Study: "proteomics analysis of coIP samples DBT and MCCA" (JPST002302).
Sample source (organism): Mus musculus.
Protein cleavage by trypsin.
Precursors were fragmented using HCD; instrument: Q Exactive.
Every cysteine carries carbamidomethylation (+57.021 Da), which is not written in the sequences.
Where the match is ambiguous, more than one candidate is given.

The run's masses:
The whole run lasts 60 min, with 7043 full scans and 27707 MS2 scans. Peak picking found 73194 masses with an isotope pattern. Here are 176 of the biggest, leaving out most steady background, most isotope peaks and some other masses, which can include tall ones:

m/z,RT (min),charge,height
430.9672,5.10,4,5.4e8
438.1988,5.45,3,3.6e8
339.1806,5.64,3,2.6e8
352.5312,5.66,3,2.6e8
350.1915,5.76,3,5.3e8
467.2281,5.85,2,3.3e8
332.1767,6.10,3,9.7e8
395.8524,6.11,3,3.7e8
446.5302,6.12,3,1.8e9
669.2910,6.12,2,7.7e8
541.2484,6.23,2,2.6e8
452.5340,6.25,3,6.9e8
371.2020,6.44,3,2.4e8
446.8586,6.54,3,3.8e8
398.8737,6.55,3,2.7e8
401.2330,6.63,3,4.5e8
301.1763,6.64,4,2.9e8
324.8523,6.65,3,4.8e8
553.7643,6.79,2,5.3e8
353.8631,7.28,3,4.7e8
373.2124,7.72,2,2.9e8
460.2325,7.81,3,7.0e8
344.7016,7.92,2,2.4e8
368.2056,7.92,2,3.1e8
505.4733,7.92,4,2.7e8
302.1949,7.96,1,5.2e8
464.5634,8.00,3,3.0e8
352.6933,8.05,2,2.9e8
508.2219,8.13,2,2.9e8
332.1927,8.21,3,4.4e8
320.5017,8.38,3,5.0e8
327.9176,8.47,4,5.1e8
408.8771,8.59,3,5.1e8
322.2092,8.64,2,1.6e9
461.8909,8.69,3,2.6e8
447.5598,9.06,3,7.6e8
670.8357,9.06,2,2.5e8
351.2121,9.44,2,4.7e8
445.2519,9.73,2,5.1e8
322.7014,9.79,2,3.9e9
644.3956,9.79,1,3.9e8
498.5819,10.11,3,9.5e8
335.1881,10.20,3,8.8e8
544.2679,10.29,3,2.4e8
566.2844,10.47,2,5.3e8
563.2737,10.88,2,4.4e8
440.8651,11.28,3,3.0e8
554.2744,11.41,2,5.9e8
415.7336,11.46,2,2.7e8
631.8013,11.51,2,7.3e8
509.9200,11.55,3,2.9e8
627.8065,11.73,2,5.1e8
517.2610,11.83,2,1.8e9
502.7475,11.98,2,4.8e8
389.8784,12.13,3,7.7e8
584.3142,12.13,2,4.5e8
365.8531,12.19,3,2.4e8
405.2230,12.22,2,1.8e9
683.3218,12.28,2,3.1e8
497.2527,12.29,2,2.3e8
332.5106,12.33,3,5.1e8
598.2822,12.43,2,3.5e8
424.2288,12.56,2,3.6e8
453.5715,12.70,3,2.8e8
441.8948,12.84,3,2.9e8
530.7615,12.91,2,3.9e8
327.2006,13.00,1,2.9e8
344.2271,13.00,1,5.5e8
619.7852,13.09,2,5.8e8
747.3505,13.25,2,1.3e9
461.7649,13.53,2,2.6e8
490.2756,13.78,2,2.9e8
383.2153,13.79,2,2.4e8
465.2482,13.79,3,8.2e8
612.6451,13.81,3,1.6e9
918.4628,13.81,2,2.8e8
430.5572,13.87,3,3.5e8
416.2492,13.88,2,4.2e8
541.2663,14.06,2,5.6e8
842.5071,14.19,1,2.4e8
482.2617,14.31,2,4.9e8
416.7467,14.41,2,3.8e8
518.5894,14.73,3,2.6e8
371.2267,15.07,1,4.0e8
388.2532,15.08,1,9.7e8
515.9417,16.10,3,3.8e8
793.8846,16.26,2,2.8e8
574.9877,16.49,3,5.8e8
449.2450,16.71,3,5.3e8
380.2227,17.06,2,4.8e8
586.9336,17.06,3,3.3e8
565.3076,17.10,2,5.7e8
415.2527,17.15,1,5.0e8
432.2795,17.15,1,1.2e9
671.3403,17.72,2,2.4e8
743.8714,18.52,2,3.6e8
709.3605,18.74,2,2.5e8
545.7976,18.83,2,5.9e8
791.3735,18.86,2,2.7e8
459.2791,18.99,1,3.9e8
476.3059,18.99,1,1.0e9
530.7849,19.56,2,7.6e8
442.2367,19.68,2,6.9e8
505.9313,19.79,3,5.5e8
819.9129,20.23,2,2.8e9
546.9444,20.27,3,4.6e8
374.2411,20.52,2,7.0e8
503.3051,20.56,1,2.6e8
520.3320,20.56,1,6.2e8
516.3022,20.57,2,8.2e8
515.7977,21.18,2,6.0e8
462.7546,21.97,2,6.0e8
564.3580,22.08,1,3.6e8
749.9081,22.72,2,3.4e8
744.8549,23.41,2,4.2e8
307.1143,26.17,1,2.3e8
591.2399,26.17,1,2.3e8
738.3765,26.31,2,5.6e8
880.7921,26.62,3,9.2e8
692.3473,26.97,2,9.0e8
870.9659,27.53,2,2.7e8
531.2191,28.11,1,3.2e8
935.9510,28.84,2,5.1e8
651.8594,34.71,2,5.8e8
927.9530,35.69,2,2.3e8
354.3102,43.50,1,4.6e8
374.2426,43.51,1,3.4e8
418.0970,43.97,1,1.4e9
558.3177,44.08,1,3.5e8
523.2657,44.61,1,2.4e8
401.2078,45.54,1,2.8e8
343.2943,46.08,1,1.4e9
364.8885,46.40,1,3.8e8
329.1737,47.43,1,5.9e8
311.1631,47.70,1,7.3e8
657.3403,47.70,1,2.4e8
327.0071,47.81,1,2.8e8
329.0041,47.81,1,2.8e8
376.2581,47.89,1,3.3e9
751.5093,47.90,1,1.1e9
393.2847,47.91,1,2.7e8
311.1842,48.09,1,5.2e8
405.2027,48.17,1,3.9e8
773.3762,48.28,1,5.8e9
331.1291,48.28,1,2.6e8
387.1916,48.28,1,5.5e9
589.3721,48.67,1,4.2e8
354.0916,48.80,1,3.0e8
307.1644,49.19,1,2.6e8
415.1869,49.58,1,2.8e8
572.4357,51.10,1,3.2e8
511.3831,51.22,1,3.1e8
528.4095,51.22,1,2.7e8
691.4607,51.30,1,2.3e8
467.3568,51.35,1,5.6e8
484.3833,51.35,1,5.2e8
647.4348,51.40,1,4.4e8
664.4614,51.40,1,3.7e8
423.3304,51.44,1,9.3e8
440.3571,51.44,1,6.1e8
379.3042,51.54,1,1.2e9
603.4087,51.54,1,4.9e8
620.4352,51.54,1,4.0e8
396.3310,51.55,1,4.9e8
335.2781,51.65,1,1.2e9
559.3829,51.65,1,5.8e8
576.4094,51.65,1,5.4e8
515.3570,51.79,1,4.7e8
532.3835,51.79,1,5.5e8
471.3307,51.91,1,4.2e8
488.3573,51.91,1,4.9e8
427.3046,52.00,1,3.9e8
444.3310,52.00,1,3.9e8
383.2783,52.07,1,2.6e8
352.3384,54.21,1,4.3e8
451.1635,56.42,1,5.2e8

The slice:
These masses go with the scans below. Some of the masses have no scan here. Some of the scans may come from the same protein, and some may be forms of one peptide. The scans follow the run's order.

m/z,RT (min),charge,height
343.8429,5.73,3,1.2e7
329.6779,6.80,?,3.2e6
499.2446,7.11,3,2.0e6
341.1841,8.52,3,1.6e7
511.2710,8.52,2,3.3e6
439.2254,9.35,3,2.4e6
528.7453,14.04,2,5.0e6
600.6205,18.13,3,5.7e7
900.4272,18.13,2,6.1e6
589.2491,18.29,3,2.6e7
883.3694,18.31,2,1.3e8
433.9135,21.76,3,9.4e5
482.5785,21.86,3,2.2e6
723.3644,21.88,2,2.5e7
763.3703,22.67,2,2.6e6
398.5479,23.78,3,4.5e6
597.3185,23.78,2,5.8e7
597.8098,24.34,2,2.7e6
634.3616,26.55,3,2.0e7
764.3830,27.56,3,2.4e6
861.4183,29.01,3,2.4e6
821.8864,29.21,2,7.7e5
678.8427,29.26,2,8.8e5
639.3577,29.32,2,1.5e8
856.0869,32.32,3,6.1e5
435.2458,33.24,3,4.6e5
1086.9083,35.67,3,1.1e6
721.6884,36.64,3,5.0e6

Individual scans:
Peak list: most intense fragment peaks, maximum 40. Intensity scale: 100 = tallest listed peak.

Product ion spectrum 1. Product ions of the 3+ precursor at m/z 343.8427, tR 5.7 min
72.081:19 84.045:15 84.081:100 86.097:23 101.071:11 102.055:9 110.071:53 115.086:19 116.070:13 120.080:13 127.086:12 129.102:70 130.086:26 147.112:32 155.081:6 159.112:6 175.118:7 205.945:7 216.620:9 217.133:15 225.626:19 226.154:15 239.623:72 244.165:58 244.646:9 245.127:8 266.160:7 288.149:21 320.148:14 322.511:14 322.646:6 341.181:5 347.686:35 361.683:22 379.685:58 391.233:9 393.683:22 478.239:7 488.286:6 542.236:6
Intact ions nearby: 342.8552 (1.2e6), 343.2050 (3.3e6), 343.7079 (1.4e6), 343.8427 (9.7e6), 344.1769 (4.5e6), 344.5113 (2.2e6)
First choice: HKEM[Oxidation]PFPK - 99%
Interpreted peaks: 84.05 immonium E-H2O; 84.08 immonium K-NH3; 102.06 immonium E; 110.07 immonium H; 120.08 immonium F; 129.10 y1-H2O; 130.09 y1-NH3; 147.11 y1; 226.15 y2-H2O; 244.17 y2; 244.65 y4²⁺; 266.16 b2; 320.15 b5²⁺; 322.51 p-CH4SO³⁺; 391.23 y3; 393.68 b6²⁺; 478.24 b4-CH4SO; 488.29 y4; 542.24 b4

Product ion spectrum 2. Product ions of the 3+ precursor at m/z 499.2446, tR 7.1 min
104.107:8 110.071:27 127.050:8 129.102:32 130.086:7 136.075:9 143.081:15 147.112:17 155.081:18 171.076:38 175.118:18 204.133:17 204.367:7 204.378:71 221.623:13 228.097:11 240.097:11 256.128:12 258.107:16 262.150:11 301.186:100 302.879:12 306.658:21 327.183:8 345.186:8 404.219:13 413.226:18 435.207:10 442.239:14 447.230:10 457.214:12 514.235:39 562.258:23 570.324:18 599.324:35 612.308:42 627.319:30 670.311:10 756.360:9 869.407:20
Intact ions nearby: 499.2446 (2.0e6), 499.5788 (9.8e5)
First choice: RGQDGIP[Oxidation]GSP[Oxidation]GPP[Oxidation]GR - 75%; alternatively something else - 25%
Interpreted peaks: 175.12 y1; 221.62 y4²⁺; 240.10 int. P[Oxidation]GS-H2O; 258.11 int. P[Oxidation]GS; 306.66 y6²⁺; 345.19 y3; 435.21 y9²⁺; 442.24 y4; 457.21 b4; 514.24 b5; 599.32 a6; 612.31 y6; 627.32 b6; 670.31 y14²⁺; 756.36 y8; 869.41 y9

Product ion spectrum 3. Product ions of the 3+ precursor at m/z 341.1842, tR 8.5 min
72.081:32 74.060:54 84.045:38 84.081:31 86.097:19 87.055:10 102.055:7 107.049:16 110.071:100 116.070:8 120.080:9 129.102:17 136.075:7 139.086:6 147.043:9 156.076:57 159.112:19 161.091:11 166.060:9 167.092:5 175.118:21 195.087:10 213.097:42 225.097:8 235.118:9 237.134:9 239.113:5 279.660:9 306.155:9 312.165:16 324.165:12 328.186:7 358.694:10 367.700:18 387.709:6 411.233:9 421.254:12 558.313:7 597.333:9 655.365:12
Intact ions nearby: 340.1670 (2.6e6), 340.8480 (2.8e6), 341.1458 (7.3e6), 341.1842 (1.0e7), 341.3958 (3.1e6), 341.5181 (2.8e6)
First choice: TSVHSVVVGH - 99%
Interpreted peaks: 72.08 immonium V; 74.06 a1; 110.07 immonium H; 156.08 y1; 161.09 a2; 195.09 y2-H2O; 213.10 y2; 225.10 int. HS; 237.13 int. VH; 306.16 int. SVH-H2O; 312.17 y3; 324.17 int. SVH; 358.69 y7-H2O²⁺; 367.70 y7²⁺; 411.23 y4; 597.33 y6

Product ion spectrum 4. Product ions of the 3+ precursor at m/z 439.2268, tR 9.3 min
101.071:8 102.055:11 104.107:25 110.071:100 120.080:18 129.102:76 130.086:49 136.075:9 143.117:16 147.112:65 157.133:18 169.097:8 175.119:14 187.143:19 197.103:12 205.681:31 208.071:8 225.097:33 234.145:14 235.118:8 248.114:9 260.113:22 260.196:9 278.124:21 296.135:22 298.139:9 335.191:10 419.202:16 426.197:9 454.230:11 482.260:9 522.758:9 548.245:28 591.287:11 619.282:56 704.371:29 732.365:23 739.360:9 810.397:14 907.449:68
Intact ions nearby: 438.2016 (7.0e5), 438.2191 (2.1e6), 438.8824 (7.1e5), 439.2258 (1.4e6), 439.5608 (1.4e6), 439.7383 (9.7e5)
First choice: IASHPAEQFTSK - 99%
Interpreted peaks: 101.07 immonium Q; 102.06 immonium E; 110.07 immonium H; 120.08 immonium F; 129.10 y1-H2O; 130.09 y1-NH3; 147.11 y1; 157.13 a2; 169.10 int. PA; 197.10 int. SH-CO; 225.10 int. SH; 234.15 y2; 235.12 int. HP; 278.12 int. ASH-H2O; 296.14 int. ASH; 298.14 int. PAE; 335.19 y3; 426.20 int. PAEQ; 454.23 y8²⁺; 482.26 y4; 522.76 y9²⁺; 739.36 y6; 810.40 y7; 907.45 y8
Likely co-fragmented peptide: RFDEAIK [z=2] - 260.20 y2; 419.20 b3; 548.25 b4; 619.28 b5; 732.37 b6

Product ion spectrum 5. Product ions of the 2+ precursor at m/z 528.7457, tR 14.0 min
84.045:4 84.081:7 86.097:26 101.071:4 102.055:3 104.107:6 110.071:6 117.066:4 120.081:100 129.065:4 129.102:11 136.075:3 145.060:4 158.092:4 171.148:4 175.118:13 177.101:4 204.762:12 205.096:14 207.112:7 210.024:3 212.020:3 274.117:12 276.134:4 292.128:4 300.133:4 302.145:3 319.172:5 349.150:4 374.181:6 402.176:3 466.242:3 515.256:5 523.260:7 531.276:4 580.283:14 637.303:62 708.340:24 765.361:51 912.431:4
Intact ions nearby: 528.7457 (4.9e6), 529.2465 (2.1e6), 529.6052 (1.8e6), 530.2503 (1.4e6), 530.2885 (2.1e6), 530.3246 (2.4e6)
First choice: GSFGAGGGFGSR - 99%
Interpreted peaks: 101.07 int. GA-CO; 117.07 a2; 120.08 immonium F; 129.07 int. GA; 145.06 b2; 158.09 y1-NH3; 175.12 y1; 177.10 int. FG-CO; 205.10 int. FG; 274.12 b3-H2O; 276.13 int. FGA; 292.13 b3; 302.15 y3-NH3; 319.17 y3; 349.15 b4; 374.18 y9-H2O²⁺; 402.18 b5-H2O; 466.24 y4; 523.26 y5; 580.28 y6; 637.30 y7; 708.34 y8; 765.36 y9; 912.43 y10

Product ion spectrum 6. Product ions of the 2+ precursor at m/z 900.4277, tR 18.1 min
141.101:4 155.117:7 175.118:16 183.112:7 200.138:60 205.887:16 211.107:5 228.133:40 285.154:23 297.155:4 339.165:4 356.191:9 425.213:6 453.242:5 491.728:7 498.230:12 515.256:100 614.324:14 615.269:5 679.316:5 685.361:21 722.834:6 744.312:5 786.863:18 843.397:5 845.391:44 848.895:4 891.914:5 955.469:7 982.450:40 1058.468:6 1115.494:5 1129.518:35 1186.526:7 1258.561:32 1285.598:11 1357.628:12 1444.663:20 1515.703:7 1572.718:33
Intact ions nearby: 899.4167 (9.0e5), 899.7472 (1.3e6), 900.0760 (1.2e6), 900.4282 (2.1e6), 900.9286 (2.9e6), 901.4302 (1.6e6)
First choice: NIGASVEFHCAVPNER - 99%
Interpreted peaks: 175.12 y1; 200.14 a2; 211.11 b2-NH3; 228.13 b2; 285.15 b3; 339.17 b4-NH3; 356.19 b4; 425.21 b5-H2O; 491.73 y8²⁺; 498.23 y4-NH3; 515.26 y4; 614.32 y5; 679.32 y11²⁺; 685.36 y6; 722.83 y12²⁺; 786.86 y14²⁺; 843.40 y15²⁺; 845.39 y7; 891.91 p-NH3²⁺; 955.47 b9; 982.45 y8; 1115.49 b10; 1129.52 y9; 1186.53 b11; 1258.56 y10; 1285.60 b12; 1357.63 y11; 1444.66 y12; 1515.70 y13; 1572.72 y14

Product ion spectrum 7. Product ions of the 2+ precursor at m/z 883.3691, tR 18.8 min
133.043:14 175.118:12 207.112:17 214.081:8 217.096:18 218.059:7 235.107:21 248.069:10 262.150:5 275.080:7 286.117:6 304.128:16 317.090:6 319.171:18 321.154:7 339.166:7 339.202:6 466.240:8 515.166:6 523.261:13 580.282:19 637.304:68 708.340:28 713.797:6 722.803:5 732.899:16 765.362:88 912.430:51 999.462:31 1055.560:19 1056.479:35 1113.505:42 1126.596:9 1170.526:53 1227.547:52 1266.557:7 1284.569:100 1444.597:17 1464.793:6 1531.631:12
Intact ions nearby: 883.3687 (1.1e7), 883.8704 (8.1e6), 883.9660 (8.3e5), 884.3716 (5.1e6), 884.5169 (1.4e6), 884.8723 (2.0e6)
Relative to scan 5, this peptide measures about 709.25 Da heavier. The peaks in common include scan 5's y3, y4, y5, y6, y7, y8, y9 and y10.
First choice: FSSCGGGGGSFGAGGGFGSR - 99%
Interpreted peaks: 133.04 immonium C(cam); 175.12 y1; 207.11 a2; 217.10 b2-H2O; 218.06 int. CG; 235.11 b2; 248.07 int. SC; 262.15 y2; 275.08 int. CGG; 304.13 b3-H2O; 319.17 y3; 466.24 y4; 523.26 y5; 580.28 y6; 637.30 y7; 708.34 y8; 713.80 y17-H2O²⁺; 722.80 y17²⁺; 765.36 y9; 912.43 y10; 999.46 y11; 1056.48 y12; 1113.51 y13; 1170.53 y14; 1227.55 y15; 1266.56 y16-H2O; 1284.57 y16; 1444.60 y17; 1531.63 y18

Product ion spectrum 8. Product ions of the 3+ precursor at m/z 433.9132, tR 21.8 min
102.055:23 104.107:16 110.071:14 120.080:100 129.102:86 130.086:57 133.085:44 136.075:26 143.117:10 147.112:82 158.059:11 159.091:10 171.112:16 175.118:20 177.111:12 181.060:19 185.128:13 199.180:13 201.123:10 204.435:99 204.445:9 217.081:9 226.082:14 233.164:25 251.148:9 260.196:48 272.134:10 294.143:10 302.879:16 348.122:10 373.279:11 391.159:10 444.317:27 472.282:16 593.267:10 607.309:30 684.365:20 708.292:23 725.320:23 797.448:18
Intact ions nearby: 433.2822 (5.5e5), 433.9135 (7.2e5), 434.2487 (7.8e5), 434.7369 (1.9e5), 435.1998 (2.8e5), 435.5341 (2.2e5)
First choice: ENLDRDIALLK - 98%
Interpreted peaks: 102.06 a1; 129.10 y1-H2O; 130.09 y1-NH3; 147.11 y1; 226.08 b2-H2O; 260.20 y2; 373.28 y3; 444.32 y4; 472.28 y8²⁺; 725.32 b6-H2O

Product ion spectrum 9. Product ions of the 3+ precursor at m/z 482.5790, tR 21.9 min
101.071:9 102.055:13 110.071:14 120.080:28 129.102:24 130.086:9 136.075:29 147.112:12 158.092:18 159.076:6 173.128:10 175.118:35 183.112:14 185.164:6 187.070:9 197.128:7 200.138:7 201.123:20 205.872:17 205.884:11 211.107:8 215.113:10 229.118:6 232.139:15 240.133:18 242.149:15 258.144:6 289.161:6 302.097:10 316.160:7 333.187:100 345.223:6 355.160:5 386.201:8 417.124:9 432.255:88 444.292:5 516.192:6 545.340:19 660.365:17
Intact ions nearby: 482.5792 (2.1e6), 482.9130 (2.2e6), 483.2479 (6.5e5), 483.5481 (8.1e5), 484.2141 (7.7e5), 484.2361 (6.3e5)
First choice: GSIQVDGEDLVTGR - 99%
Interpreted peaks: 101.07 immonium Q; 102.06 immonium E; 158.09 y1-NH3; 159.08 int. TG; 173.13 int. SI-CO; 175.12 y1; 183.11 int. SI-H2O; 187.07 int. GE; 201.12 int. SI; 215.11 y2-NH3; 229.12 int. DL; 232.14 y2; 240.13 b3-H2O; 242.15 int. IQ; 258.14 b3; 302.10 int. DGE; 316.16 y3-NH3; 333.19 y3; 386.20 b4; 417.12 int. DGED; 432.26 y4; 545.34 y5; 660.37 y6

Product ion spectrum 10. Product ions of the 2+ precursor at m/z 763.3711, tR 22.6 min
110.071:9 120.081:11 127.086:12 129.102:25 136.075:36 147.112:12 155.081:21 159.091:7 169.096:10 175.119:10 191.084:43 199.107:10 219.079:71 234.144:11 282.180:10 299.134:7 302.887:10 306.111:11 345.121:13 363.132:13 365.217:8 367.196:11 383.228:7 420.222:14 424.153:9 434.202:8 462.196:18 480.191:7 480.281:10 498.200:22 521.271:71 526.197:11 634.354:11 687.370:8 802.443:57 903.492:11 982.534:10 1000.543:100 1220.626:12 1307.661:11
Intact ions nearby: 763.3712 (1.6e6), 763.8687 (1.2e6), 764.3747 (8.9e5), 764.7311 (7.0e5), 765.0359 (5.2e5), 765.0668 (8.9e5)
First choice: M[Oxidation]ASGYPTPAITWSK - 99%
Interpreted peaks: 129.10 y1-H2O; 136.08 immonium Y; 147.11 y1; 155.08 b2-CH4SO; 159.09 immonium W; 169.10 int. PA; 191.08 a2; 199.11 int. PT; 219.08 b2; 234.14 y2; 282.18 int. PAI; 299.13 b4-CH4SO; 306.11 b3; 345.12 b4-H2O; 363.13 b4; 367.20 int. PTPA; 383.23 int. TPAI; 420.22 y3; 462.20 b5-CH4SO; 480.28 int. PTPAI; 498.20 a5; 521.27 y4; 526.20 b5; 634.35 y5; 802.44 y7; 903.49 y8; 982.53 y9-H2O; 1000.54 y9; 1220.63 y11; 1307.66 y12

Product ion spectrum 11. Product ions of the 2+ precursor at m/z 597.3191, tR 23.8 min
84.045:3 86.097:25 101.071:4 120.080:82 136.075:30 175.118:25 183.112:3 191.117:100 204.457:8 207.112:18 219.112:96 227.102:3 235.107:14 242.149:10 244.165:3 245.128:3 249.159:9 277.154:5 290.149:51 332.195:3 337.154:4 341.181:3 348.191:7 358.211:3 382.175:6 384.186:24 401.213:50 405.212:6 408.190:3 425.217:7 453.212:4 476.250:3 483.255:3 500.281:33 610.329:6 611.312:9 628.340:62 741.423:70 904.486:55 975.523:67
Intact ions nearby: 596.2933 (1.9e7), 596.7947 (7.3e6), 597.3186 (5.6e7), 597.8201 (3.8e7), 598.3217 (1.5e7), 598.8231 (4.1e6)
First choice: AFAYLQVPER - 99%
Interpreted peaks: 84.05 immonium E-H2O; 86.10 immonium L/I; 101.07 immonium Q; 120.08 immonium F; 136.08 immonium Y; 175.12 y1; 191.12 a2; 207.11 int. AY-CO; 219.11 b2; 227.10 int. PE; 235.11 int. AY; 242.15 int. LQ; 249.16 int. YL-CO; 277.15 int. YL; 290.15 b3; 348.19 int. AYL; 382.18 int. FAY; 384.19 y3-NH3; 401.21 y3; 405.21 int. YLQ; 425.22 a4; 453.21 b4; 476.25 int. AYLQ; 483.26 y4-NH3; 500.28 y4; 610.33 y5-H2O; 611.31 y5-NH3; 628.34 y5; 741.42 y6; 904.49 y7; 975.52 y8

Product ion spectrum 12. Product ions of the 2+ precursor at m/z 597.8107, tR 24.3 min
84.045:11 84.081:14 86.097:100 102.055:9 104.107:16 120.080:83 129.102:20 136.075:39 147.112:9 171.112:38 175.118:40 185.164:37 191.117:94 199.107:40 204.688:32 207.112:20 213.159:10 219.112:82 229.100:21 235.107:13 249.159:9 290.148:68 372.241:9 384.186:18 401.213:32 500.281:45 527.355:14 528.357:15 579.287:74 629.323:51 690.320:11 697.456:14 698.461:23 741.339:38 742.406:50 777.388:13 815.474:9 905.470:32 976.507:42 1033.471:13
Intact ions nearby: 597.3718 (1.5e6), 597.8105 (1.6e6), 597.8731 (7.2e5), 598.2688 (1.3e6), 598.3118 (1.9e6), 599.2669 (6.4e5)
Relative to scan 11, this peptide measures about 0.98 Da heavier. The peaks in common include that scan's b2, b3, y1, y3 and y4. Moved by the same mass: that scan's y5 to 629.32, y6 to 742.41, y7 to 905.47, y8 to 976.51.
First choice: AFAYLQ[Deamidated]VPER - 99%
Interpreted peaks: 84.05 immonium E-H2O; 86.10 immonium L/I; 102.06 immonium E; 120.08 immonium F; 136.08 immonium Y; 175.12 y1; 191.12 a2; 207.11 int. AY-CO; 219.11 b2; 235.11 int. AY; 290.15 b3; 384.19 y3-NH3; 401.21 y3; 500.28 y4; 629.32 y5; 742.41 y6; 905.47 y7; 976.51 y8

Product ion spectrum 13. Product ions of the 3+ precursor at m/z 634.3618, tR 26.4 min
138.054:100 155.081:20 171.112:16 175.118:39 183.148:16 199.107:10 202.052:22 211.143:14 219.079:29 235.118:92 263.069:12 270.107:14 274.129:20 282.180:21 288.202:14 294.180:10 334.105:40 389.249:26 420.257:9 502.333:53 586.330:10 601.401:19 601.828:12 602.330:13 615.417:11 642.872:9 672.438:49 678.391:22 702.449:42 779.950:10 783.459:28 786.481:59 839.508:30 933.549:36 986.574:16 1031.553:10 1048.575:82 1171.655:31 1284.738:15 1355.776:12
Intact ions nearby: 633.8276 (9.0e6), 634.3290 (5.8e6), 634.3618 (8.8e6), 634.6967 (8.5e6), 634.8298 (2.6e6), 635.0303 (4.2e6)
First choice: HPTPLALGQFHTVTLLR - 99%
Interpreted peaks: 171.11 int. LG; 175.12 y1; 183.15 int. PL-CO; 199.11 int. PT; 211.14 int. PL; 235.12 b2; 282.18 int. PLA; 288.20 y2; 420.26 y7²⁺; 502.33 y4; 586.33 y10²⁺; 601.40 y5; 642.87 y11²⁺; 678.39 y12²⁺; 702.45 y6; 783.46 y14²⁺; 839.51 y7; 986.57 y8; 1171.66 y10; 1284.74 y11; 1355.78 y12

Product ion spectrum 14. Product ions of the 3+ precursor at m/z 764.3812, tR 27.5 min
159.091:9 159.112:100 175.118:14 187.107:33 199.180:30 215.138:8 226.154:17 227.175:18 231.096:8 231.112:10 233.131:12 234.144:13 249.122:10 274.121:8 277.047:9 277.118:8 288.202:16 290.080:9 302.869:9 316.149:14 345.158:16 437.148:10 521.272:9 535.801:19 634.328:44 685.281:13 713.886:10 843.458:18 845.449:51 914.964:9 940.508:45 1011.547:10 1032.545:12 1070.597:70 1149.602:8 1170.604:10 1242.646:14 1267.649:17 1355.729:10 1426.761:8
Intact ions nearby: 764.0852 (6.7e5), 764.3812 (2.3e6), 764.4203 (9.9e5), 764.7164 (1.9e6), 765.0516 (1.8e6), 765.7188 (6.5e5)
First choice: SVEFECLALGDPKPQVTWSK - 99%
Interpreted peaks: 159.09 immonium W; 159.11 a2; 187.11 b2; 226.15 int. PK; 234.14 y2; 249.12 int. EF-CO; 274.12 int. CL; 277.12 int. EF; 290.08 int. EC; 316.15 b3; 345.16 int. CLA; 437.15 int. FEC; 521.27 y4; 535.80 y9²⁺; 713.89 y13²⁺; 845.45 y7; 914.96 y16²⁺; 1070.60 y9; 1242.65 y11; 1355.73 y12; 1426.76 y13

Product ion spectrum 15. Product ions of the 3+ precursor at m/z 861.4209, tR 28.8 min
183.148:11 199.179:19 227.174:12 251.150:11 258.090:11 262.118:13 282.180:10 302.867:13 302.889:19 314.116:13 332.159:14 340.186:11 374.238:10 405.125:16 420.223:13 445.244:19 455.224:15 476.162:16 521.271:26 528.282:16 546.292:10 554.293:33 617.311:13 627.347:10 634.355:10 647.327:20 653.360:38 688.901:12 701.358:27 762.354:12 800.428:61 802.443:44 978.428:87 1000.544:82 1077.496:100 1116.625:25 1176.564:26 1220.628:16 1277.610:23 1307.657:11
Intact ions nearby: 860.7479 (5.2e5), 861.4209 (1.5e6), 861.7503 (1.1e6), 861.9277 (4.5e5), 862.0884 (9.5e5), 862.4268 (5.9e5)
Compared with scan 10, the neutral mass is about 1056.51 Da heavier. Shared peaks include that scan's y3, y4, y5, y7, y9, y11 and y12.
First choice: VPAGSAAVFPCM[Oxidation]ASGYPTPAITWSK - 90%
Interpreted peaks: 258.09 int. PC; 282.18 int. PAI; 405.13 int. PCM[Oxidation]; 420.22 y3; 455.22 int. PAGSAA; 476.16 int. PCM[Oxidation]A; 521.27 y4; 554.29 b7; 634.36 y5; 653.36 b8; 800.43 b9; 802.44 y7; 1000.54 y9; 1077.50 y20-NH3²⁺; 1220.63 y11; 1307.66 y12

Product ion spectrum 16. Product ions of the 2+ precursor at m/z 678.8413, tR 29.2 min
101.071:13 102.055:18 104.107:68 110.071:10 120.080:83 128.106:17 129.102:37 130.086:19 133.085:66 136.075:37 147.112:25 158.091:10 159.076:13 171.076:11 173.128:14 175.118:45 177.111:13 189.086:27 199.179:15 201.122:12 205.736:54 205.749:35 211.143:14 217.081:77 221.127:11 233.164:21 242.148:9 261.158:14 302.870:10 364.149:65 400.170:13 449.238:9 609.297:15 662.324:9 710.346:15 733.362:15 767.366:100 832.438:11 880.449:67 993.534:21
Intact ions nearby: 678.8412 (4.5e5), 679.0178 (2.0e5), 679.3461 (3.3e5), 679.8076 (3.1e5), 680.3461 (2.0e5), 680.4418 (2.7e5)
First choice: SEFLLGTFTGER - 99%
Interpreted peaks: 102.06 immonium E; 120.08 immonium F; 158.09 y1-NH3; 159.08 int. GT; 175.12 y1; 189.09 a2; 217.08 b2; 233.16 int. FL-CO; 261.16 int. FL; 364.15 b3; 609.30 y5; 710.35 y6; 767.37 y7; 880.45 y8; 993.53 y9

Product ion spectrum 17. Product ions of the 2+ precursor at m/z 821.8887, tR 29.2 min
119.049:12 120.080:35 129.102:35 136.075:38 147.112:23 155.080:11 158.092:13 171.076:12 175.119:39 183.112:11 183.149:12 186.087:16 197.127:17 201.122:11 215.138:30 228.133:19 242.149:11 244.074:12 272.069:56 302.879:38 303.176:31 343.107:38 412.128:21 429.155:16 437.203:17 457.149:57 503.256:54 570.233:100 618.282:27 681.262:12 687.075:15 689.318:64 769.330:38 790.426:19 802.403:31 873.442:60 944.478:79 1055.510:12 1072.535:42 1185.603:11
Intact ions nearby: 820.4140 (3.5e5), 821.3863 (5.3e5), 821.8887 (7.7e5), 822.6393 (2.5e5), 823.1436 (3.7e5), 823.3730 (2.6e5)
First choice: no confident match

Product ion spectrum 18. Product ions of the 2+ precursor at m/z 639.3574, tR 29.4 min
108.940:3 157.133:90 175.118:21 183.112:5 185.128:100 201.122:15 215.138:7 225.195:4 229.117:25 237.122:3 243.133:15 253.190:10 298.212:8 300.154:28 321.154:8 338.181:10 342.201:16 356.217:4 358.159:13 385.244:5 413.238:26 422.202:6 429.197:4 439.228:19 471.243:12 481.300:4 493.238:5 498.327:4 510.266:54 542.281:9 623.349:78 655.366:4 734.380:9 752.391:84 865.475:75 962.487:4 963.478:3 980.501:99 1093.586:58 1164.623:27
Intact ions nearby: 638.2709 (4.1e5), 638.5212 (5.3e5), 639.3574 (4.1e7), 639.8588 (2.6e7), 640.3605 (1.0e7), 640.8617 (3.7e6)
First choice: LALDIEIATYR - 50%; alternatively LALDLEIATYR - 50%
Mass alone cannot separate the I and L versions.
Interpreted peaks (best match): 157.13 a2; 175.12 y1; 185.13 b2; 201.12 int. LD-CO; 215.14 int. IE-CO; 229.12 int. LD; 243.13 int. IE; 298.21 b3; 300.15 int. ALD; 321.15 y2-NH3; 338.18 y2; 342.20 int. LDI; 356.22 int. IEI; 358.16 int. DIE; 385.24 a4; 413.24 b4; 422.20 y3-NH3; 439.23 y3; 471.24 int. LDIE; 493.24 y4-NH3; 510.27 y4; 623.35 y5; 655.37 b6; 734.38 y6-H2O; 752.39 y6; 865.48 y7; 962.49 y8-H2O; 963.48 y8-NH3; 980.50 y8; 1093.59 y9; 1164.62 y10

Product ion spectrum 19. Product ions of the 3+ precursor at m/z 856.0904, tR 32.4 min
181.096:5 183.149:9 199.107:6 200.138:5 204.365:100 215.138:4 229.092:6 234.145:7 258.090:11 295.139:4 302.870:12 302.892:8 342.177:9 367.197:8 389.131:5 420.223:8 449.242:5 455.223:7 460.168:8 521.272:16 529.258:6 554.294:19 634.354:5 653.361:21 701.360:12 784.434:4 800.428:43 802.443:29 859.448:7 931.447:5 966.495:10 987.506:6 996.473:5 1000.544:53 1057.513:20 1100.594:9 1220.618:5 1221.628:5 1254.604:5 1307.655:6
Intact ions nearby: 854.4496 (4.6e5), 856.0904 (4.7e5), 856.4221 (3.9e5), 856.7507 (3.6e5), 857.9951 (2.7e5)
Against scan 15, the neutral mass is about 15.99 Da lighter. The peaks in common include scan 15's b9, y3, y4, y5, y7, y9, y11 and y12.
First choice: VPAGSAAVFPCMASGYPTPAITWSK - 90%
Interpreted peaks: 181.10 int. PT-H2O; 199.11 int. PT; 215.14 int. IT; 234.15 y2; 258.09 int. PC; 367.20 int. PTPA; 389.13 int. PCM; 420.22 y3; 455.22 int. PAGSAA; 460.17 int. PCMA; 521.27 y4; 554.29 b7; 634.35 y5; 653.36 b8; 784.43 y7-H2O; 800.43 b9; 802.44 y7; 1000.54 y9; 1057.51 b11; 1220.62 y11; 1221.63 y11 iso1; 1307.66 y12

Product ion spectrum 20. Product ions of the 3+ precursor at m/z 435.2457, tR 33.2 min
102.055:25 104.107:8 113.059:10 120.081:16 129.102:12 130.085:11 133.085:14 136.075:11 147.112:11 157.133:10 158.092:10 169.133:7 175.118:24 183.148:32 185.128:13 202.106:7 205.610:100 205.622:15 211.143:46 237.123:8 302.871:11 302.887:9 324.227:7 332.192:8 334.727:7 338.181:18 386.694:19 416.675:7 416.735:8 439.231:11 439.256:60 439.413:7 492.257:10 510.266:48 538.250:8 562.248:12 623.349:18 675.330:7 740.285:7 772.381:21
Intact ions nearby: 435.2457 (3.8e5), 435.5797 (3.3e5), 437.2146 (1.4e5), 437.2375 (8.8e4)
First choice: [Delta:H(2)C(2)]-LALDLEIATYR - 65%; alternatively [Delta:H(2)C(2)]-LALDIEIATYR - 25%
Mass alone cannot separate the I and L versions.
Interpreted peaks (best match): 102.06 immonium E; 136.08 immonium Y; 157.13 int. AL-CO; 158.09 y1-NH3; 175.12 y1; 183.15 a2; 185.13 int. AL; 211.14 b2; 324.23 b3; 338.18 y2; 439.23 y3; 439.26 b4; 492.26 y4-H2O; 510.27 y4; 623.35 y5

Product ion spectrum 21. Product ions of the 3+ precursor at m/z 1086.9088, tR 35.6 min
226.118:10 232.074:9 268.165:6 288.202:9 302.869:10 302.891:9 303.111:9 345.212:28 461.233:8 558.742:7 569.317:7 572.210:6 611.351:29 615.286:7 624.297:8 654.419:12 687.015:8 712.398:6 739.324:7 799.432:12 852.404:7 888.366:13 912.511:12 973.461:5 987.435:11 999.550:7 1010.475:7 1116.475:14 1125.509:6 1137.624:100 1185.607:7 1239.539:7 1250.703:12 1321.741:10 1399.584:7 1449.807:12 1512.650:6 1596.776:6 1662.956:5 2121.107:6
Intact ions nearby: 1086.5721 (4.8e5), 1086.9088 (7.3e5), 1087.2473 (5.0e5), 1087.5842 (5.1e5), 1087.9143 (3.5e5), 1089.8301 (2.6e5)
First choice: CAATNAAGTTQSHVLLLVQALPQISTPPEIR at M+1 - 85%; alternatively something else - 15%
Interpreted peaks: 226.12 int. PQ; 232.07 b2; 288.20 y2; 303.11 b3; 569.32 y10²⁺; 572.21 b6-NH3; 611.35 y5; 712.40 y6; 799.43 y7; 912.51 y8; 1116.48 b12-H2O; 1137.62 y10; 1250.70 y11; 1321.74 y12; 1449.81 y13; 1596.78 b16; 2121.11 b21

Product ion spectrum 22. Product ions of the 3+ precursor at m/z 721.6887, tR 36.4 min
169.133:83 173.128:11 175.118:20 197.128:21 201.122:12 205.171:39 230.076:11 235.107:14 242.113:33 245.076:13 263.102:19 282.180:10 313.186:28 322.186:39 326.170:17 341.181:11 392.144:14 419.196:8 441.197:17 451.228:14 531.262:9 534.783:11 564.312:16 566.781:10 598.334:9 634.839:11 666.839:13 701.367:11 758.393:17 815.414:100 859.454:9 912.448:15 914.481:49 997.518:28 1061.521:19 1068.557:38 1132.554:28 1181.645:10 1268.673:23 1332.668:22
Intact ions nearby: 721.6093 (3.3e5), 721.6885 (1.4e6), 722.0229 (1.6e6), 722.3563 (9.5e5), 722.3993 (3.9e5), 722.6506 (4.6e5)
First choice: SGPVEDFVSLAM[Oxidation]VGGHLEFR - 99%
Interpreted peaks: 169.13 int. PV-CO; 173.13 int. SL-CO; 175.12 y1; 197.13 int. PV; 201.12 int. SL; 235.11 int. DF-CO; 242.11 b3; 245.08 int. ED; 263.10 int. DF; 313.19 a4; 322.19 y2; 326.17 int. PVE; 341.18 b4; 392.14 int. EDF; 419.20 int. SLAM[Oxidation]; 441.20 int. PVED; 451.23 y3; 531.26 y9²⁺; 534.78 y10-CH4SO²⁺; 564.31 y4; 566.78 y10²⁺; 634.84 y12-CH4SO²⁺; 666.84 y12²⁺; 701.37 y5; 758.39 y6; 815.41 y7; 914.48 y8; 997.52 y9-CH4SO; 1061.52 y9; 1068.56 y10-CH4SO; 1132.55 y10; 1181.65 y11-CH4SO; 1268.67 y12-CH4SO; 1332.67 y12

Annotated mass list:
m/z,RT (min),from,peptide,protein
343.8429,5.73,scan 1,HKEM[Oxidation]PFPK,"CSN2 of Bos taurus, a contaminant"
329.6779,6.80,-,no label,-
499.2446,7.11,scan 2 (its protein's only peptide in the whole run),RGQDGIP[Oxidation]GSP[Oxidation]GPP[Oxidation]GR (uncertain),"Col4a4, if the peptide is right (rests on one peptide)"
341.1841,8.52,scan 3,TSVHSVVVGH,Hspg2
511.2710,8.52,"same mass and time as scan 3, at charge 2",TSVHSVVVGH,Hspg2
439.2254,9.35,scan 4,IASHPAEQFTSK,Col6a6
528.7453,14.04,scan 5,GSFGAGGGFGSR,"KRT1 of Homo sapiens (or a close relative), a contaminant"
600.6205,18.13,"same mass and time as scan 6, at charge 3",NIGASVEFHCAVPNER,Hspg2
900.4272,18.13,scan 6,NIGASVEFHCAVPNER,Hspg2
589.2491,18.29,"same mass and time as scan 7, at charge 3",FSSCGGGGGSFGAGGGFGSR,"KRT1 of Homo sapiens (or a close relative), a contaminant"
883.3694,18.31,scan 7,FSSCGGGGGSFGAGGGFGSR,"KRT1 of Homo sapiens (or a close relative), a contaminant"
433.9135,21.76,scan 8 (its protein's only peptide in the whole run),ENLDRDIALLK,F2 (rests on one peptide)
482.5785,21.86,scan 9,GSIQVDGEDLVTGR,Hspg2
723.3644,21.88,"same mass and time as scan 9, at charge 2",GSIQVDGEDLVTGR,Hspg2
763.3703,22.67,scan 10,M[Oxidation]ASGYPTPAITWSK,Hspg2
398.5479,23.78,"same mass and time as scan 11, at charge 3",AFAYLQVPER,Hspg2
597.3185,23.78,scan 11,AFAYLQVPER,Hspg2
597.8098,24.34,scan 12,AFAYLQ[Deamidated]VPER,Hspg2
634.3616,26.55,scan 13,HPTPLALGQFHTVTLLR,Hspg2
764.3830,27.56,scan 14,SVEFECLALGDPKPQVTWSK,Hspg2
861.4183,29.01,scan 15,VPAGSAAVFPCM[Oxidation]ASGYPTPAITWSK,Hspg2
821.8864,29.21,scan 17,no label,-
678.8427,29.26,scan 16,SEFLLGTFTGER,Col6a6
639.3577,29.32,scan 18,LALDIEIATYR (I or L uncertain),"KRT1 of Homo sapiens (or a close relative), a contaminant"
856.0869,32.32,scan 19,VPAGSAAVFPCMASGYPTPAITWSK,Hspg2
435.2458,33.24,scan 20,[Delta:H(2)C(2)]-LALDLEIATYR (I or L uncertain),"KRT1 of Homo sapiens (or a close relative), a contaminant"
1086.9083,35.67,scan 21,CAATNAAGTTQSHVLLLVQALPQISTPPEIR at M+1,Hspg2
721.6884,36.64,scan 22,SGPVEDFVSLAM[Oxidation]VGGHLEFR,Hspg2

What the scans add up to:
- Scans 3, 6, 9, 10, 11, 12, 13, 14, 15, 19, 21 and 22: 10 peptides of Basement membrane-specific heparan sulfate proteoglycan core protein (Hspg2, Q05793). These scans cover residues 2733-2748, 2816-2845, 2876-2931, 2973-2982, 3066-3082, 3290-3309 and 3621-3634 of its 3707 residues.
- Scans 4 and 16: 2 peptides of Collagen alpha-6(VI) chain (Col6a6, Q8C6K9). These scans cover residues 377-388 and 1049-1060 of its 2265 residues.
- Scans 5, 7, 18 and 20: 4 peptides of Keratin, type II cytoskeletal 1 (KRT1, P04264, Homo sapiens), a common contaminant. These scans cover residues 46-65 and 473-483 of its 644 residues. 2 of the peptides could also come from a close relative.